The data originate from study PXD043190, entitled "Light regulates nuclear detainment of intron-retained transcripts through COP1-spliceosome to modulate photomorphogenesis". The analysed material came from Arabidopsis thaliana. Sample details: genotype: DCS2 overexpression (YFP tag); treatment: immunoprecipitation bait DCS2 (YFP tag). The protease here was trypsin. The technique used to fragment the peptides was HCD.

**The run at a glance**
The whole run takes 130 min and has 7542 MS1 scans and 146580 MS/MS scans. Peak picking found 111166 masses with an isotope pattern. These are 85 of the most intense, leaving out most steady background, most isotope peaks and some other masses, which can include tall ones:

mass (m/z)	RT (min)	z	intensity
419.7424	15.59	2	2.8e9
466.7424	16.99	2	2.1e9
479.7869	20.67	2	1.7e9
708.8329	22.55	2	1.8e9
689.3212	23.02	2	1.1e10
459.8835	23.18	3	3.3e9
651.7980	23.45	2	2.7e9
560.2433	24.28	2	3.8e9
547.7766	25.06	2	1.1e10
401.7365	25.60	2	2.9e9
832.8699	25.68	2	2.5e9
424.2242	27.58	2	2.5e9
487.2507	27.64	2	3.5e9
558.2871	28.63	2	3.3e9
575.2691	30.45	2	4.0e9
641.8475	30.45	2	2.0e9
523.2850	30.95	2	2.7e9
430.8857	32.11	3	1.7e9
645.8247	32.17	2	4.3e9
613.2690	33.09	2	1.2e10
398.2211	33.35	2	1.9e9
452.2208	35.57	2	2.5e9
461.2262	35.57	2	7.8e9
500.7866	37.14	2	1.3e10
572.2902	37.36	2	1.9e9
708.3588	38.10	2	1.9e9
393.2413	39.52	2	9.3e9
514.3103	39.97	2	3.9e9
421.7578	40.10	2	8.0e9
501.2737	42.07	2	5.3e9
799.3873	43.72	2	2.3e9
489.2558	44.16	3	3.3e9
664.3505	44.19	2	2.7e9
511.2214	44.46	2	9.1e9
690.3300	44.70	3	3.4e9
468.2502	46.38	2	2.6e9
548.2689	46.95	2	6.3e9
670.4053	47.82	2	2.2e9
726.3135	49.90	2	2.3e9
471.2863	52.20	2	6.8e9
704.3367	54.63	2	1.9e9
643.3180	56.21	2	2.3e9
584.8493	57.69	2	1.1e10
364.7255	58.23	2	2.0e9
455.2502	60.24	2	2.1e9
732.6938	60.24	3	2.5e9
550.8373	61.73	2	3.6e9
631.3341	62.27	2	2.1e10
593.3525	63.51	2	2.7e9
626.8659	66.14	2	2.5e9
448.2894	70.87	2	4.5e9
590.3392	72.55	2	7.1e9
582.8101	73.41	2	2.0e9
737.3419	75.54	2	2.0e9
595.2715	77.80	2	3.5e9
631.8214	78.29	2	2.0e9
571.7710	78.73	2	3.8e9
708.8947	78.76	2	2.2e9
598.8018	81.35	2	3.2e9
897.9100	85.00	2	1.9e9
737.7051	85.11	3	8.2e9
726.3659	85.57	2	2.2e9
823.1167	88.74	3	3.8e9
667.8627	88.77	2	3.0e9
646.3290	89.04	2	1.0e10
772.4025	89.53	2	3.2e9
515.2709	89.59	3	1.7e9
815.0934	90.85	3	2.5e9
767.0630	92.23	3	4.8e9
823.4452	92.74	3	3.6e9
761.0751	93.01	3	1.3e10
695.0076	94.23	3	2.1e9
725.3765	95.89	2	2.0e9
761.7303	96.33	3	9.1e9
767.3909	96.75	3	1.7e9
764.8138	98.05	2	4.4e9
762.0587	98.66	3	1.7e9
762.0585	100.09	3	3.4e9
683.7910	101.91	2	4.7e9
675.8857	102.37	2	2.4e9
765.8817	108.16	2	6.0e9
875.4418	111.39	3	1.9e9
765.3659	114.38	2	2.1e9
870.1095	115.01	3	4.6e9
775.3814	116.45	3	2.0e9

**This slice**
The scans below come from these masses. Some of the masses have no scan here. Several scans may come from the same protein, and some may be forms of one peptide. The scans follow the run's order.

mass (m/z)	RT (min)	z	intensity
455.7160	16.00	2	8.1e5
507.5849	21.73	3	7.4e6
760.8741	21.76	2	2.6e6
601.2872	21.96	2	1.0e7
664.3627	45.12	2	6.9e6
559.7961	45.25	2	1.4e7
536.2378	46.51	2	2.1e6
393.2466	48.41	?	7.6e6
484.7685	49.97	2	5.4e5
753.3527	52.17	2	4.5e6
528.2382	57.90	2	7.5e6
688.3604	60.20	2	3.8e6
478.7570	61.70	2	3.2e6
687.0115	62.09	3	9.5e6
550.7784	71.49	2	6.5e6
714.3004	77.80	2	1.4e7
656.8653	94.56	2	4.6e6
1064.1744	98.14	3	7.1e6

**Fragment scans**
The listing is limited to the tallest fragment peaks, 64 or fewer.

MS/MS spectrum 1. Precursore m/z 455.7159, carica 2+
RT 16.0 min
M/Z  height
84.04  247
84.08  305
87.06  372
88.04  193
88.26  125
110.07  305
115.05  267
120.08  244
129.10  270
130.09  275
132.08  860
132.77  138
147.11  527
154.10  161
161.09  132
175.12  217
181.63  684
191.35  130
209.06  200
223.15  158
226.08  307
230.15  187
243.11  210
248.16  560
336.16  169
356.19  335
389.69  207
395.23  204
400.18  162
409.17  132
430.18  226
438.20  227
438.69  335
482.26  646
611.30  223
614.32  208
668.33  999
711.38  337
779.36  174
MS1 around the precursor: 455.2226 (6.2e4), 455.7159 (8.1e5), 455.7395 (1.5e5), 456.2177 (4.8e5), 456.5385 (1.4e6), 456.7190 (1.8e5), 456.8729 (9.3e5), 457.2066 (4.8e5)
What each peak is: 668.33 -> y6 | 482.26 -> y4 | 248.16 -> y2 | 147.11 -> y1 | 87.06 -> a1 | 226.08 -> b2-NH3 | 84.08 -> K-NH3 immonium | 130.09 -> y1-NH3 | 129.10 -> y1-H2O | 84.04 -> E-H2O immonium | 120.08 -> F immonium | 611.30 -> y5 | 243.11 -> b2 | 389.69 -> y7-H2O++ | 395.23 -> y3 | 230.15 -> y2-H2O | 779.36 -> y7-NH3 | 336.16 -> int(SFT)
Plausible peptides:
#1 NQGESFTK | secure, 99%

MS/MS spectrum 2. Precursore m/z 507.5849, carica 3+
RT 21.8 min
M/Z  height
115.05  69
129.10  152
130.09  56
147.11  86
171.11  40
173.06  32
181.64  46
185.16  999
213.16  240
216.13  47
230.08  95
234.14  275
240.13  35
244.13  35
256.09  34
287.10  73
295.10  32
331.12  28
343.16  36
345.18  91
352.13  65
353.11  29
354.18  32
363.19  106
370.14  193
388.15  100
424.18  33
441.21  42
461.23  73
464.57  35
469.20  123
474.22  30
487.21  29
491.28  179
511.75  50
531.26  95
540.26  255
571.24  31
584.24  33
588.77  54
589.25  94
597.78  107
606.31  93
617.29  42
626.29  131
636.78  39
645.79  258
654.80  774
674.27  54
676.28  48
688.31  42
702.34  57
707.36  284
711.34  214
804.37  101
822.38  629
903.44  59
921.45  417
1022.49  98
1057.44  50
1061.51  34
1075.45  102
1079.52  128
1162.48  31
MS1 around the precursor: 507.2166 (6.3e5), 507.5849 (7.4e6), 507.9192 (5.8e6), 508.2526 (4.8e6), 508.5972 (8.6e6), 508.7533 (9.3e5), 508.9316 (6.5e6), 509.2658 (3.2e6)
What each peak is: 185.16 -> a2 | 654.80 -> y13++ | 822.38 -> y7 | 921.45 -> y8 | 707.36 -> y6 | 234.14 -> y2 | 645.79 -> y13-H2O++ | 540.26 -> y10++ | 213.16 -> b2 | 711.34 -> y14++ | 491.28 -> y4 | 129.10 -> y1-H2O | 626.29 -> y12++ | 1079.52 -> y10 | 597.78 -> y11++ | 363.19 -> y3 | 804.37 -> y7-H2O | 1022.49 -> y9 | 230.08 -> int(GGD) | 531.26 -> y10-H2O++ | 606.31 -> y5 | 345.18 -> y3-H2O | 147.11 -> y1 | 461.23 -> y8++ | 287.10 -> int(GGDG) | 115.05 -> int(GG) | 903.44 -> y8-H2O | 702.34 -> y14-H2O++ | 130.09 -> y1-NH3 | 588.77 -> y11-H2O++ | 511.75 -> y9++ | 216.13 -> y2-H2O | 617.29 -> y12-H2O++ | 171.11 -> int(LG) | 343.16 -> int(LGGD) | 244.13 -> int(DK) | 1061.51 -> y10-H2O | 173.06 -> int(GD) | 354.18 -> y6++ | 474.22 -> int(TDKE) | 331.12 -> int(GDGT)
Plausible peptides:
#1 VLGGDGTVDTDKESK | secure, 99%

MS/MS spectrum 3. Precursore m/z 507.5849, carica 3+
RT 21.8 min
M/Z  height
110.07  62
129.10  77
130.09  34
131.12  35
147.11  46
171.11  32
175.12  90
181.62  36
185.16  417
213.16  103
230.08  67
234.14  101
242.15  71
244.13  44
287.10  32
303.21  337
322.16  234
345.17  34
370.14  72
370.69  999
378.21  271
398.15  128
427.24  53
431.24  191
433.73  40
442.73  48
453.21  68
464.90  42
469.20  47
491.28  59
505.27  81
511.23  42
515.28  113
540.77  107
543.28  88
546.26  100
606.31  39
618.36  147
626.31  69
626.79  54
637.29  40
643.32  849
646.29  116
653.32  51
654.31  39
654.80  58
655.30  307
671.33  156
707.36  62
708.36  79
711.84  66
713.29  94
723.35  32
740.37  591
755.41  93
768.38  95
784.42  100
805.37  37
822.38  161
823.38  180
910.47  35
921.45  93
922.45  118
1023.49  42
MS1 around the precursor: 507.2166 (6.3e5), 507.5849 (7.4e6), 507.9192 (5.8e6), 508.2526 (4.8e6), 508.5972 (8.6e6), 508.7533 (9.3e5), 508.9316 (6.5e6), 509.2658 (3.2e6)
Same precursor as scan 2 and at about the same time. Shared peaks include scan 2's y1, y2, y4, y5, y6, y7, y8 and y13++.
What each peak is: 185.16 -> a2 | 822.38 -> y7 | 213.16 -> b2 | 234.14 -> y2 | 921.45 -> y8 | 129.10 -> y1-H2O | 707.36 -> y6 | 491.28 -> y4 | 654.80 -> y13++ | 147.11 -> y1 | 606.31 -> y5 | 345.17 -> y3-H2O | 130.09 -> y1-NH3
Plausible peptides:
#1 VLGGDGTVDTDKESK | secure, 99%

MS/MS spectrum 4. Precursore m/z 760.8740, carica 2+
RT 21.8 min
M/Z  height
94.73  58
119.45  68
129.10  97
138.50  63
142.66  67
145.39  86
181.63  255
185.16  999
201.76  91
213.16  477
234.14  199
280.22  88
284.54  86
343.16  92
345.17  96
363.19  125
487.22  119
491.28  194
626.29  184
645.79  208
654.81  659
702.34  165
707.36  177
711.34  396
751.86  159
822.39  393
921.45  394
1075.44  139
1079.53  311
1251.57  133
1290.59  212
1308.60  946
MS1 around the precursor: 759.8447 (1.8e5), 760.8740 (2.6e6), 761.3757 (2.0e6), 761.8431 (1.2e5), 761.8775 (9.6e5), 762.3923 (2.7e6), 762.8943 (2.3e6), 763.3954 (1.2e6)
Same neutral mass as scan 2, at another charge and at about the same time. Recurring here: scan 2's y4, y6, y7, y8, y10, y12++, y13++ and y14++.
What each peak is: 185.16 -> a2 | 1308.60 -> y13 | 654.81 -> y13++ | 213.16 -> b2 | 711.34 -> y14++ | 921.45 -> y8 | 822.39 -> y7 | 1079.53 -> y10 | 1290.59 -> y13-H2O | 645.79 -> y13-H2O++ | 234.14 -> y2 | 491.28 -> y4 | 626.29 -> y12++ | 707.36 -> y6 | 702.34 -> y14-H2O++ | 751.86 -> precursor-H2O++ | 1251.57 -> y12 | 363.19 -> y3 | 129.10 -> y1-H2O | 345.17 -> y3-H2O | 343.16 -> int(LGGD)
Plausible peptides:
#1 VLGGDGTVDTDKESK | secure, 99%

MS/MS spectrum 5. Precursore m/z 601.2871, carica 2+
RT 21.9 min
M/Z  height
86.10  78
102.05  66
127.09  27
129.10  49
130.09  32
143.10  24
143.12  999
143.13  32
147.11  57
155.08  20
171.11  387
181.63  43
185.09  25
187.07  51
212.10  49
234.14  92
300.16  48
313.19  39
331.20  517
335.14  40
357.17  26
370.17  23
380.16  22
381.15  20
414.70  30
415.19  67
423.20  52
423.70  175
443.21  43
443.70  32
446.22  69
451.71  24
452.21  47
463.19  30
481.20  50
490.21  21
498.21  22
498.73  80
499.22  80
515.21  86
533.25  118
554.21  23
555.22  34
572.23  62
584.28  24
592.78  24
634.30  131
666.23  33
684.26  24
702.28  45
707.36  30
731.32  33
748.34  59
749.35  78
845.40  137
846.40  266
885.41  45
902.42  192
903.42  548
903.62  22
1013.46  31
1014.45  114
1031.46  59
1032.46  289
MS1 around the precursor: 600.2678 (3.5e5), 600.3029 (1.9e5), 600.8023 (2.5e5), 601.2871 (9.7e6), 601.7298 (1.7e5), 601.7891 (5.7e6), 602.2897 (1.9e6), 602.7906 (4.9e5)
What each peak is: 143.12 -> a2 | 331.20 -> y3 | 171.11 -> b2 | 902.42 -> y9 | 845.40 -> y8 | 634.30 -> y6 | 533.25 -> y5 | 234.14 -> y2 | 515.21 -> int(PNTSD) | 86.10 -> L/I immonium | 446.22 -> y4 | 102.05 -> E immonium | 748.34 -> y7 | 1031.46 -> y10 | 147.11 -> y1 | 423.20 -> y8++ | 187.07 -> int(EG) | 212.10 -> int(PN) | 129.10 -> y1-H2O | 300.16 -> b3 | 313.19 -> y3-H2O | 731.32 -> y7-NH3 | 130.09 -> y1-NH3 | 1013.46 -> y10-H2O | 127.09 -> int(GP-CO) | 357.17 -> b4 | 185.09 -> int(PS) | 451.71 -> y9++ | 370.17 -> int(GPNT) | 155.08 -> int(GP)
Plausible peptides:
#1 GIEGPNTSDPSK | secure, 99%

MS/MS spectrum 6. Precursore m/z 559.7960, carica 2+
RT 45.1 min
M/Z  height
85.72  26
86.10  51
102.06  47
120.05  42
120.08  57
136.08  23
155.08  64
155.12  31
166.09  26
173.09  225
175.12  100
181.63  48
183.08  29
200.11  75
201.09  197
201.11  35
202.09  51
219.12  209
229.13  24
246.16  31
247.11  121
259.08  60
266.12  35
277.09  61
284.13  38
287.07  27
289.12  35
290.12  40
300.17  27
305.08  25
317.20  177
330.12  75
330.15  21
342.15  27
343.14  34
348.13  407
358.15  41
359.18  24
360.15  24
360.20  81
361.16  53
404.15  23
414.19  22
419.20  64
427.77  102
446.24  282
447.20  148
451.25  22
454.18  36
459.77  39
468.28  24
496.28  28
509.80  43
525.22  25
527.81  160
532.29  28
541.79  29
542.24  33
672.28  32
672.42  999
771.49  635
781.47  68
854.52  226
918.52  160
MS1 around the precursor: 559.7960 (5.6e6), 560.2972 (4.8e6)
What each peak is: 672.42 -> y6 | 771.49 -> y7 | 348.13 -> b3 | 446.24 -> y4 | 854.52 -> y8-CH4SO | 173.09 -> a2 | 219.12 -> int(M(+15.99)V-CO) | 201.09 -> b2 | 317.20 -> y3 | 527.81 -> precursor-CH4SO++ | 918.52 -> y8 | 447.20 -> b4 | 247.11 -> int(M(+15.99)V) | 427.77 -> y8-CH4SO++ | 175.12 -> y1 | 360.20 -> int(M(+15.99)VI) | 330.12 -> b3-H2O | 419.20 -> a4 | 277.09 -> int(EM(+15.99)) | 259.08 -> int(EM(+15.99)-H2O) | 86.10 -> L/I immonium | 102.06 -> E immonium | 459.77 -> y8++ | 284.13 -> b3-CH4SO | 246.16 -> y2 | 183.08 -> b2-H2O | 496.28 -> b5-CH4SO | 300.17 -> y3-NH3 | 229.13 -> y2-NH3 | 451.25 -> y8-NH3++
Plausible peptides:
#1 AEM(+15.99)VILEAAR | secure, 99%

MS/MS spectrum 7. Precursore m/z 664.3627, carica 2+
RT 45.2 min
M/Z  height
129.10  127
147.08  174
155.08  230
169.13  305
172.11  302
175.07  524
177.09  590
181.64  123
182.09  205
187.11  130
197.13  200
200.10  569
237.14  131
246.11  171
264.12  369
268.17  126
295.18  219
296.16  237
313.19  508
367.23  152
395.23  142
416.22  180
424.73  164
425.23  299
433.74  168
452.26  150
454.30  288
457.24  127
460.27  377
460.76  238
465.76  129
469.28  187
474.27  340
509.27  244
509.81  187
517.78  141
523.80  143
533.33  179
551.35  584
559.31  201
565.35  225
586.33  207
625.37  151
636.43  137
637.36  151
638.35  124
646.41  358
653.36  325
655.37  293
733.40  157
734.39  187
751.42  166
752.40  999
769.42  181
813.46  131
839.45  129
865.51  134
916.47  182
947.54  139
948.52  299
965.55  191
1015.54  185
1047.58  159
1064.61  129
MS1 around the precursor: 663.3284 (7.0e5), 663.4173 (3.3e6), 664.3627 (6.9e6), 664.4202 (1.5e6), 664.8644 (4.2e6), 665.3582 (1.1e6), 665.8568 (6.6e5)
What each peak is: 752.40 -> b7-NH3 | 177.09 -> y2 | 200.10 -> b2 | 175.07 -> int(SS) | 313.19 -> b3 | 264.12 -> y3 | 474.27 -> b9-H2O++ | 169.13 -> int(PV-CO) | 172.11 -> a2 | 948.52 -> b9-NH3 | 425.23 -> b8-NH3++ | 509.27 -> b5-H2O | 296.16 -> b3-NH3 | 295.18 -> b3-H2O | 182.09 -> b2-H2O | 559.31 -> y6 | 197.13 -> int(PV) | 965.55 -> b9 | 1015.54 -> y10 | 916.47 -> y9 | 769.42 -> b7 | 147.08 -> int(SS-CO) | 246.11 -> y3-H2O | 433.74 -> b8++ | 751.42 -> b7-H2O | 424.73 -> b8-H2O++ | 1047.58 -> b10-NH3 | 637.36 -> b6-H2O | 523.80 -> b10-H2O++ | 395.23 -> b4-NH3 | 947.54 -> b9-H2O | 187.11 -> int(VS) | 1064.61 -> b10 | 457.24 -> int(VDKN) | 638.35 -> b6-NH3
Plausible peptides:
#1 QAIVDKNPVVSSA | secure, 99%

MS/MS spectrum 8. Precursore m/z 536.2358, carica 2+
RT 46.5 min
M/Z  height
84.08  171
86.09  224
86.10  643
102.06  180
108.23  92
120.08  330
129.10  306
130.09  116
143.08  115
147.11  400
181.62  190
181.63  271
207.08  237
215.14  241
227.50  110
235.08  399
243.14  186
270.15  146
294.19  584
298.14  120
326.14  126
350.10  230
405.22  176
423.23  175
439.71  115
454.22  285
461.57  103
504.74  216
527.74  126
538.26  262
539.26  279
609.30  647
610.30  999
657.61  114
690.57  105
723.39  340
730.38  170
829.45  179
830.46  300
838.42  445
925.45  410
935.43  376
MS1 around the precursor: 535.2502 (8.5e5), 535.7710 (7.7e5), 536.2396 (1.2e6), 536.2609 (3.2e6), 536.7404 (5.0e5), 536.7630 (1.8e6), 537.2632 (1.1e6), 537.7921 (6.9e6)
What each peak is: 609.30 -> y5 | 86.10 -> L/I immonium | 294.19 -> y2 | 147.11 -> y1 | 235.08 -> b2 | 120.08 -> F immonium | 129.10 -> y1-H2O | 538.26 -> y4 | 207.08 -> a2 | 350.10 -> b3 | 102.06 -> E immonium | 423.23 -> y3 | 84.08 -> K-NH3 immonium | 130.09 -> y1-NH3
Plausible peptides:
#1 M(+15.99)SDIADEFK | secure, 99%

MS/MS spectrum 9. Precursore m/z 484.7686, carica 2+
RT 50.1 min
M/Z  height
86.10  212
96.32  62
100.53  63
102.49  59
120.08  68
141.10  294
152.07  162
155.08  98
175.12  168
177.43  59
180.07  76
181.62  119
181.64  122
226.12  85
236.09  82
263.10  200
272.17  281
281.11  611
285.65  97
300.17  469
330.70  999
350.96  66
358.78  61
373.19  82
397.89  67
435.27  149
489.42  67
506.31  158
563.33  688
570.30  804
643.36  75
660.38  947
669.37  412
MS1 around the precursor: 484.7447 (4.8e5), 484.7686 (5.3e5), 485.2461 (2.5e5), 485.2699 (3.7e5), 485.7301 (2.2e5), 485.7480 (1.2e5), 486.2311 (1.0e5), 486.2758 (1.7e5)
What each peak is: 570.30 -> y5 | 300.17 -> b2 | 669.37 -> y6 | 272.17 -> y2 | 86.10 -> L/I immonium | 175.12 -> y1 | 285.65 -> y5++
Plausible peptides:
#1 IWVPSNPR | probable, 95%

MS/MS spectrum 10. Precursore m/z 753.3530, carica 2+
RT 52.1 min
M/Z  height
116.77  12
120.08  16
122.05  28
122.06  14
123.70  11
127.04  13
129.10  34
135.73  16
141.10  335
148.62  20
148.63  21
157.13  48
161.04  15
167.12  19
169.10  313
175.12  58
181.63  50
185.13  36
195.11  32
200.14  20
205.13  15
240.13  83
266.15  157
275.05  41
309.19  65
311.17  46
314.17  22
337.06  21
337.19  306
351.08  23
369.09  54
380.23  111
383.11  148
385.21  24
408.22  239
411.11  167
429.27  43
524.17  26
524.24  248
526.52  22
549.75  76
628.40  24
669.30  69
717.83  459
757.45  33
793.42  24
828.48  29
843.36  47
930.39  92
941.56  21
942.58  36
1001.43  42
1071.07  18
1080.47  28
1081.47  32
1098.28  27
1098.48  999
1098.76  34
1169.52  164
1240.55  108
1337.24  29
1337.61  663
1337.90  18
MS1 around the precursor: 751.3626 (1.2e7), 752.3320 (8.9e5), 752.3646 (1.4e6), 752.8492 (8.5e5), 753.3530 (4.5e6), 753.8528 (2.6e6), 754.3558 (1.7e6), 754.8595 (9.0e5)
What each peak is: 1098.48 -> y10 | 1337.61 -> y13 | 717.83 -> y14++ | 141.10 -> a2 | 169.10 -> b2 | 337.19 -> b4 | 524.24 -> y4 | 408.22 -> b5 | 1169.52 -> y11 | 266.15 -> b3 | 380.23 -> a5 | 1240.55 -> y12 | 930.39 -> y8 | 240.13 -> int(PAA) | 549.75 -> y10++ | 669.30 -> y13++ | 309.19 -> a4 | 175.12 -> y1 | 843.36 -> y7 | 311.17 -> int(AAPA) | 1001.43 -> y9 | 1081.47 -> y10-H2O isotope | 195.11 -> int(PP) | 1080.47 -> y10-H2O | 167.12 -> int(PP-CO) | 120.08 -> F immonium
Plausible peptides:
#1 APPAAPASGFDGYER | secure, 99%

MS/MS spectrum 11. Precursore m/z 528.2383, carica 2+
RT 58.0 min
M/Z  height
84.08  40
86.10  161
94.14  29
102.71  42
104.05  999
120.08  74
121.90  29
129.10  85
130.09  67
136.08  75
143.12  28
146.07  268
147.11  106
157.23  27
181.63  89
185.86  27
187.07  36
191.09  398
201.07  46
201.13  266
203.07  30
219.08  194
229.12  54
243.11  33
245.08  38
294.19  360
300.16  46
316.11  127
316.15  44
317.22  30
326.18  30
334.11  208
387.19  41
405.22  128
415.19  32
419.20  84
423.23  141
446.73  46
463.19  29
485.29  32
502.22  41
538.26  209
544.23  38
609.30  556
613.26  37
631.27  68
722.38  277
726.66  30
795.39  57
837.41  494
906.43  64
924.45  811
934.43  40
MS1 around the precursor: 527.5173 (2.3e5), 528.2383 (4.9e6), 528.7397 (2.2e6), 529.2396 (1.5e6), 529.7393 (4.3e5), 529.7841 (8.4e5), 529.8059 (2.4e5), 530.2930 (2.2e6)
Against scan 8, the neutral mass is about 16.00 Da lighter. The peaks in common include that scan's y1, y2, y3, y4 and y5. Moved by the same mass: scan 8's b2 to 219.08, b3 to 334.11.
What each peak is: 104.05 -> M immonium | 924.45 -> y8 | 609.30 -> y5 | 837.41 -> y7 | 191.09 -> a2 | 294.19 -> y2 | 722.38 -> y6 | 201.13 -> int(DI-CO) | 538.26 -> y4 | 334.11 -> b3 | 219.08 -> b2 | 86.10 -> L/I immonium | 423.23 -> y3 | 405.22 -> y3-H2O | 147.11 -> y1 | 129.10 -> y1-H2O | 120.08 -> F immonium | 130.09 -> y1-NH3 | 906.43 -> y8-H2O | 229.12 -> int(DI) | 201.07 -> b2-H2O | 300.16 -> int(DIA) | 316.15 -> int(SDI) | 84.08 -> K-NH3 immonium | 245.08 -> int(DE) | 187.07 -> int(AD) | 463.19 -> int(ADEF)
Plausible peptides:
#1 MSDIADEFK | secure, 99%

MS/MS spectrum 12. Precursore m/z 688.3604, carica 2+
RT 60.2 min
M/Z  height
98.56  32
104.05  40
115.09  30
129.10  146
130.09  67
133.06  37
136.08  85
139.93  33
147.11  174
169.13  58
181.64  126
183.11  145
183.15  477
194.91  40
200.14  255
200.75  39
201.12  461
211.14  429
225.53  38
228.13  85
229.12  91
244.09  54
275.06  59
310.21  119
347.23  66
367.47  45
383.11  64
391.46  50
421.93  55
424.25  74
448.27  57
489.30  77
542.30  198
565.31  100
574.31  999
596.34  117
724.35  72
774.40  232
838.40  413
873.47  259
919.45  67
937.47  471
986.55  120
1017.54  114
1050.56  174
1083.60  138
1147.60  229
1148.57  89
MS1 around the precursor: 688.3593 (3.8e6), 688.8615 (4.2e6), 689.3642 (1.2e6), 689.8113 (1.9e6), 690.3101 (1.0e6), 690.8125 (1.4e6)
What each peak is: 574.31 -> y10++ | 183.15 -> int(PL-CO) | 937.47 -> y8 | 201.12 -> a2 | 211.14 -> int(PL) | 838.40 -> y7 | 873.47 -> y8-CH4SO | 774.40 -> y7-CH4SO | 1147.60 -> y10 | 542.30 -> y10-CH4SO++ | 147.11 -> y1 | 1050.56 -> y9 | 129.10 -> y1-H2O | 1083.60 -> y10-CH4SO | 986.55 -> y9-CH4SO | 310.21 -> int(VPL) | 565.31 -> y10-H2O++ | 229.12 -> b2 | 424.25 -> int(PLVN) | 724.35 -> y6 | 130.09 -> y1-NH3 | 919.45 -> y8-H2O | 347.23 -> y3 | 448.27 -> y4 | 104.05 -> M immonium
Plausible peptides:
#1 EVPLVNM(+15.99)ETSLK | secure, 99%

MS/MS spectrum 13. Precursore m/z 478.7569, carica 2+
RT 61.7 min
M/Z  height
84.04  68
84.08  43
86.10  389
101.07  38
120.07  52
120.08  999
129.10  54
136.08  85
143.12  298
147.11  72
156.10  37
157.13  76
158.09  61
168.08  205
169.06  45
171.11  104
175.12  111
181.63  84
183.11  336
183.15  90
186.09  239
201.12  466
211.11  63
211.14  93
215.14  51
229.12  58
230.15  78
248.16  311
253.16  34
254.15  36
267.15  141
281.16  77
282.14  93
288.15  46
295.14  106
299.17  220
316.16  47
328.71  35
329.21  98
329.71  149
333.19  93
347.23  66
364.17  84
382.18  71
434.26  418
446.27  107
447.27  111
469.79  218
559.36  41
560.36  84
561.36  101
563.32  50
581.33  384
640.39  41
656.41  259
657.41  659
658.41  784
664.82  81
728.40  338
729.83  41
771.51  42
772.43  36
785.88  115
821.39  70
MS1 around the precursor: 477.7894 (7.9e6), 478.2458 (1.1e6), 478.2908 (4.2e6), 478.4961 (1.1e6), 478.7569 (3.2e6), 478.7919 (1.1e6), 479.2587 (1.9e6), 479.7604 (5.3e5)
What each peak is: 120.08 -> F immonium | 201.12 -> a2 | 434.26 -> y4 | 581.33 -> y5 | 728.40 -> y6 | 248.16 -> y2 | 364.17 -> int(FFS-H2O) | 230.15 -> y2-H2O | 147.11 -> y1 | 382.18 -> int(FFS) | 84.04 -> E-H2O immonium | 347.23 -> y3 | 211.11 -> b2-H2O | 229.12 -> b2 | 129.10 -> y1-H2O | 563.32 -> y5-H2O | 288.15 -> int(SVT) | 84.08 -> K-NH3 immonium
Plausible peptides:
#1 EVFFSVTK | secure, 99%

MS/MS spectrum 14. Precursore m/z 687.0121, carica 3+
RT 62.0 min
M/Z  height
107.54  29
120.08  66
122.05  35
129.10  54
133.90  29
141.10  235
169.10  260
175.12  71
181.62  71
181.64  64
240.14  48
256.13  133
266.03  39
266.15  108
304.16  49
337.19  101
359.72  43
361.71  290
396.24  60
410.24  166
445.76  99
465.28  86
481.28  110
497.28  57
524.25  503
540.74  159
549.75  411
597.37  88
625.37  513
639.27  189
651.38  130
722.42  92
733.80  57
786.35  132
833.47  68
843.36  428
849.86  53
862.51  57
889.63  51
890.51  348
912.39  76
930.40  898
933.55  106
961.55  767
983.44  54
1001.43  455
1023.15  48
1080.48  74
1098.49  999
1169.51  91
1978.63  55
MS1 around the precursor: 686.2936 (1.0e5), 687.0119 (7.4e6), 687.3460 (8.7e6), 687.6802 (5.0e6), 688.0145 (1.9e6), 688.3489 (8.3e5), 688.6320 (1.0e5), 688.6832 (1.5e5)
Against scan 10, this peptide measures about 553.32 Da heavier. Shared peaks include scan 10's y1, y4, y7, y8, y9, y10 and y10++. Shifted by that mass: that scan's b2 to 722.42 (b8 here), b4 to 890.51 (b10 here), b5 to 961.55 (b11 here).
What each peak is: 1098.49 -> y10 | 930.40 -> y8 | 961.55 -> b11 | 625.37 -> b7 | 524.25 -> y4 | 1001.43 -> y9 | 843.36 -> y7 | 549.75 -> y10++ | 890.51 -> b10 | 361.71 -> b8++ | 169.10 -> int(AP) | 141.10 -> int(AP-CO) | 639.27 -> y5 | 410.24 -> b9++ | 540.74 -> y10-H2O++ | 256.13 -> int(PTG) | 786.35 -> y6 | 481.28 -> b11++ | 266.15 -> int(APP) | 933.55 -> a11 | 337.19 -> int(APPA) | 445.76 -> b10++ | 722.42 -> b8 | 597.37 -> a7 | 912.39 -> y8-H2O | 1080.48 -> y10-H2O | 175.12 -> y1 | 120.08 -> F immonium | 862.51 -> a10 | 304.16 -> y2 | 240.14 -> int(PAA)
Plausible peptides:
#1 KPTGLGAPPAAPASGFDGYER | secure, 99%

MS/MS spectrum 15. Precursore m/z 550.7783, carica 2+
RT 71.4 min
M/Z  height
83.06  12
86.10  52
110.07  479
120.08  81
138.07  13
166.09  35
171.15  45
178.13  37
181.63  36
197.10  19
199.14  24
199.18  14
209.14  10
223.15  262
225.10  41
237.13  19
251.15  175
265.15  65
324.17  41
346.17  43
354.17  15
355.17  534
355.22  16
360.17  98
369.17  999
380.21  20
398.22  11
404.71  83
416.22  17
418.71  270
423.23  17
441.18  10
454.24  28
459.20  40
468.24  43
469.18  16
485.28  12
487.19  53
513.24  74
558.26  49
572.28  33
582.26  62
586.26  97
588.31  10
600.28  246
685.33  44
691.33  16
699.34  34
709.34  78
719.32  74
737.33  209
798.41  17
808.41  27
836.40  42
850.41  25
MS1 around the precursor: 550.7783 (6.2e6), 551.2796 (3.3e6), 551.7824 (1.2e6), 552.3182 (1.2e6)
What each peak is: 369.17 -> b6++ | 110.07 -> H immonium | 418.71 -> b7++ | 223.15 -> a2 | 600.28 -> b5 | 737.33 -> b6 | 251.15 -> b2 | 360.17 -> b6-H2O++ | 120.08 -> F immonium | 709.34 -> a6 | 513.24 -> b4 | 719.32 -> b6-H2O | 265.15 -> y2 | 582.26 -> b5-H2O | 487.19 -> int(FDSH) | 86.10 -> L/I immonium | 171.15 -> int(VV-CO) | 685.33 -> y6-H2O | 468.24 -> b8++ | 836.40 -> b7 | 324.17 -> int(SHV) | 225.10 -> int(SH) | 166.09 -> y1 | 572.28 -> a5 | 808.41 -> a7 | 850.41 -> y7 | 199.14 -> int(VV) | 380.21 -> b3-H2O | 197.10 -> int(SH-CO) | 237.13 -> int(HV) | 423.23 -> int(SHVV) | 398.22 -> b3 | 209.14 -> int(HV-CO)
Plausible peptides:
#1 HIFDSHVVF | secure, 99%

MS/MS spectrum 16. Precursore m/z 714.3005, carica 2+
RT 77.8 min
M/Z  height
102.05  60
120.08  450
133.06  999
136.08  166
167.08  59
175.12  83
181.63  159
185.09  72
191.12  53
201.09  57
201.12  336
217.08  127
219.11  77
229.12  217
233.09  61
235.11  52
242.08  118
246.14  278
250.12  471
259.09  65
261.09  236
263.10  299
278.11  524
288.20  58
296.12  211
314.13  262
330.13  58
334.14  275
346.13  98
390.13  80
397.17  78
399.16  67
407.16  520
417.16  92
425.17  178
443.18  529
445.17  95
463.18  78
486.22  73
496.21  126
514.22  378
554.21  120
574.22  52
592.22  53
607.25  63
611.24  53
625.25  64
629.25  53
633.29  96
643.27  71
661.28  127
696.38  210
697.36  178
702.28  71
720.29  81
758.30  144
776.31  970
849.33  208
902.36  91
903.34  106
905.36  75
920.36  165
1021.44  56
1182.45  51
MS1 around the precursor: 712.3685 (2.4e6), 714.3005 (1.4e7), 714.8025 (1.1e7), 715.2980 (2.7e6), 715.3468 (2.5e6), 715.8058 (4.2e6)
What each peak is: 133.06 -> y1 | 443.18 -> int(EPSE) | 278.11 -> b2 | 407.16 -> b3 | 250.12 -> a2 | 120.08 -> F immonium | 514.22 -> int(PSEEA) | 263.10 -> int(FD) | 246.14 -> y2 | 334.14 -> int(AFD) | 314.13 -> int(EPS) | 261.09 -> b2-NH3 | 229.12 -> y2-NH3 | 296.12 -> int(EPS-H2O) | 849.33 -> b7 | 136.08 -> Y immonium | 920.36 -> b8 | 217.08 -> int(SE) | 661.28 -> int(PSEEAF) | 903.34 -> b8-NH3 | 346.13 -> int(SEE) | 417.16 -> int(SEEA) | 902.36 -> b8-H2O | 720.29 -> b6 | 390.13 -> b3-NH3 | 463.18 -> int(EAFD) | 219.11 -> int(AF) | 185.09 -> int(PS) | 702.28 -> b6-H2O | 259.09 -> int(EE) | 102.05 -> E immonium | 167.08 -> int(PS-H2O) | 330.13 -> int(EEA) | 201.09 -> int(EA) | 1021.44 -> y9 | 191.12 -> int(AF-CO) | 235.11 -> int(FD-CO) | 574.22 -> b5-NH3 | 1182.45 -> b10
Plausible peptides:
#1 NYEPSEEAFDIN | secure, 99%

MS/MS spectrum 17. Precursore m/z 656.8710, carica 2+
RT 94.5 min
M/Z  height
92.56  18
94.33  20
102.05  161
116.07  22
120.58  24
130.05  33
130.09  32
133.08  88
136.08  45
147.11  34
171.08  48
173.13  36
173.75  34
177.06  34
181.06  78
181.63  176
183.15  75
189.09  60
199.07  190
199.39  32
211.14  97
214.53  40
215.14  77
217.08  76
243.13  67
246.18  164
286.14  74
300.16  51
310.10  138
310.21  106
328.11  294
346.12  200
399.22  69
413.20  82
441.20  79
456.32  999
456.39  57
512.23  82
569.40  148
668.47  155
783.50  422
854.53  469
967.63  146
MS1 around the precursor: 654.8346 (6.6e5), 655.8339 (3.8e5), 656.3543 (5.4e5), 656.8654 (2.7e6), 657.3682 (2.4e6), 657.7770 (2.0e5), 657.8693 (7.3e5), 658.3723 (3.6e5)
What each peak is: 456.32 -> y4 | 854.53 -> y8 | 783.50 -> y7 | 328.11 -> b3-H2O | 346.12 -> b3 | 199.07 -> b2-H2O | 246.18 -> y2 | 102.05 -> a1 | 668.47 -> y6 | 569.40 -> y5 | 967.63 -> y9 | 310.21 -> int(VIP) | 211.14 -> int(IP) | 512.23 -> b5-H2O | 441.20 -> b4-H2O | 215.14 -> int(EL-CO) | 217.08 -> b2 | 183.15 -> int(IP-CO) | 286.14 -> int(ADV) | 399.22 -> int(LADV) | 243.13 -> int(EL) | 189.09 -> a2 | 300.16 -> int(LAD) | 147.11 -> y1 | 130.09 -> y1-NH3
Plausible peptides:
#1 ESELADVIPIVK | secure, 99%

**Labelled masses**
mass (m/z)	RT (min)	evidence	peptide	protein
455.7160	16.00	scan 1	NQGESFTK	At4g34450
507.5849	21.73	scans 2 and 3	VLGGDGTVDTDKESK	At4g34450
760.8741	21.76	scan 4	VLGGDGTVDTDKESK	At4g34450
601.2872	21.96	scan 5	GIEGPNTSDPSK	At4g34450
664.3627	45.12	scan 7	QAIVDKNPVVSSA	At4g34450
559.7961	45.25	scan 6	AEM(+15.99)VILEAAR	At4g34450
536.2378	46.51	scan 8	M(+15.99)SDIADEFK	At4g34450
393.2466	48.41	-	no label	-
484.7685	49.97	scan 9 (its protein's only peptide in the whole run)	IWVPSNPR	Uncharacterized protein (A0A5S9XFU4) (rests on one peptide)
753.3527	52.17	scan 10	APPAAPASGFDGYER	At4g34450
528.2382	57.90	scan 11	MSDIADEFK	At4g34450
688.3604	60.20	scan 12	EVPLVNM(+15.99)ETSLK	At4g34450
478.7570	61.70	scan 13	EVFFSVTK	At4g34450
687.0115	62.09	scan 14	KPTGLGAPPAAPASGFDGYER	At4g34450
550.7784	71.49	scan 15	HIFDSHVVF	At4g34450
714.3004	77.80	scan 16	NYEPSEEAFDIN	At4g34450
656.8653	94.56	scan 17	ESELADVIPIVK	EIF6-2
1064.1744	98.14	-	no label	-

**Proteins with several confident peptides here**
- Scans 1, 2, 3, 4, 5, 6, 7, 8, 10, 11, 12, 13, 14, 15 and 16: 12 peptides of Coatomer subunit gamma (At4g34450, Q0WW26). These scans cover residues 58-65, 70-77, 148-160, 268-277, 373-381, 465-476, 539-553, 561-584, 604-624 and 661-669 of its 886 residues.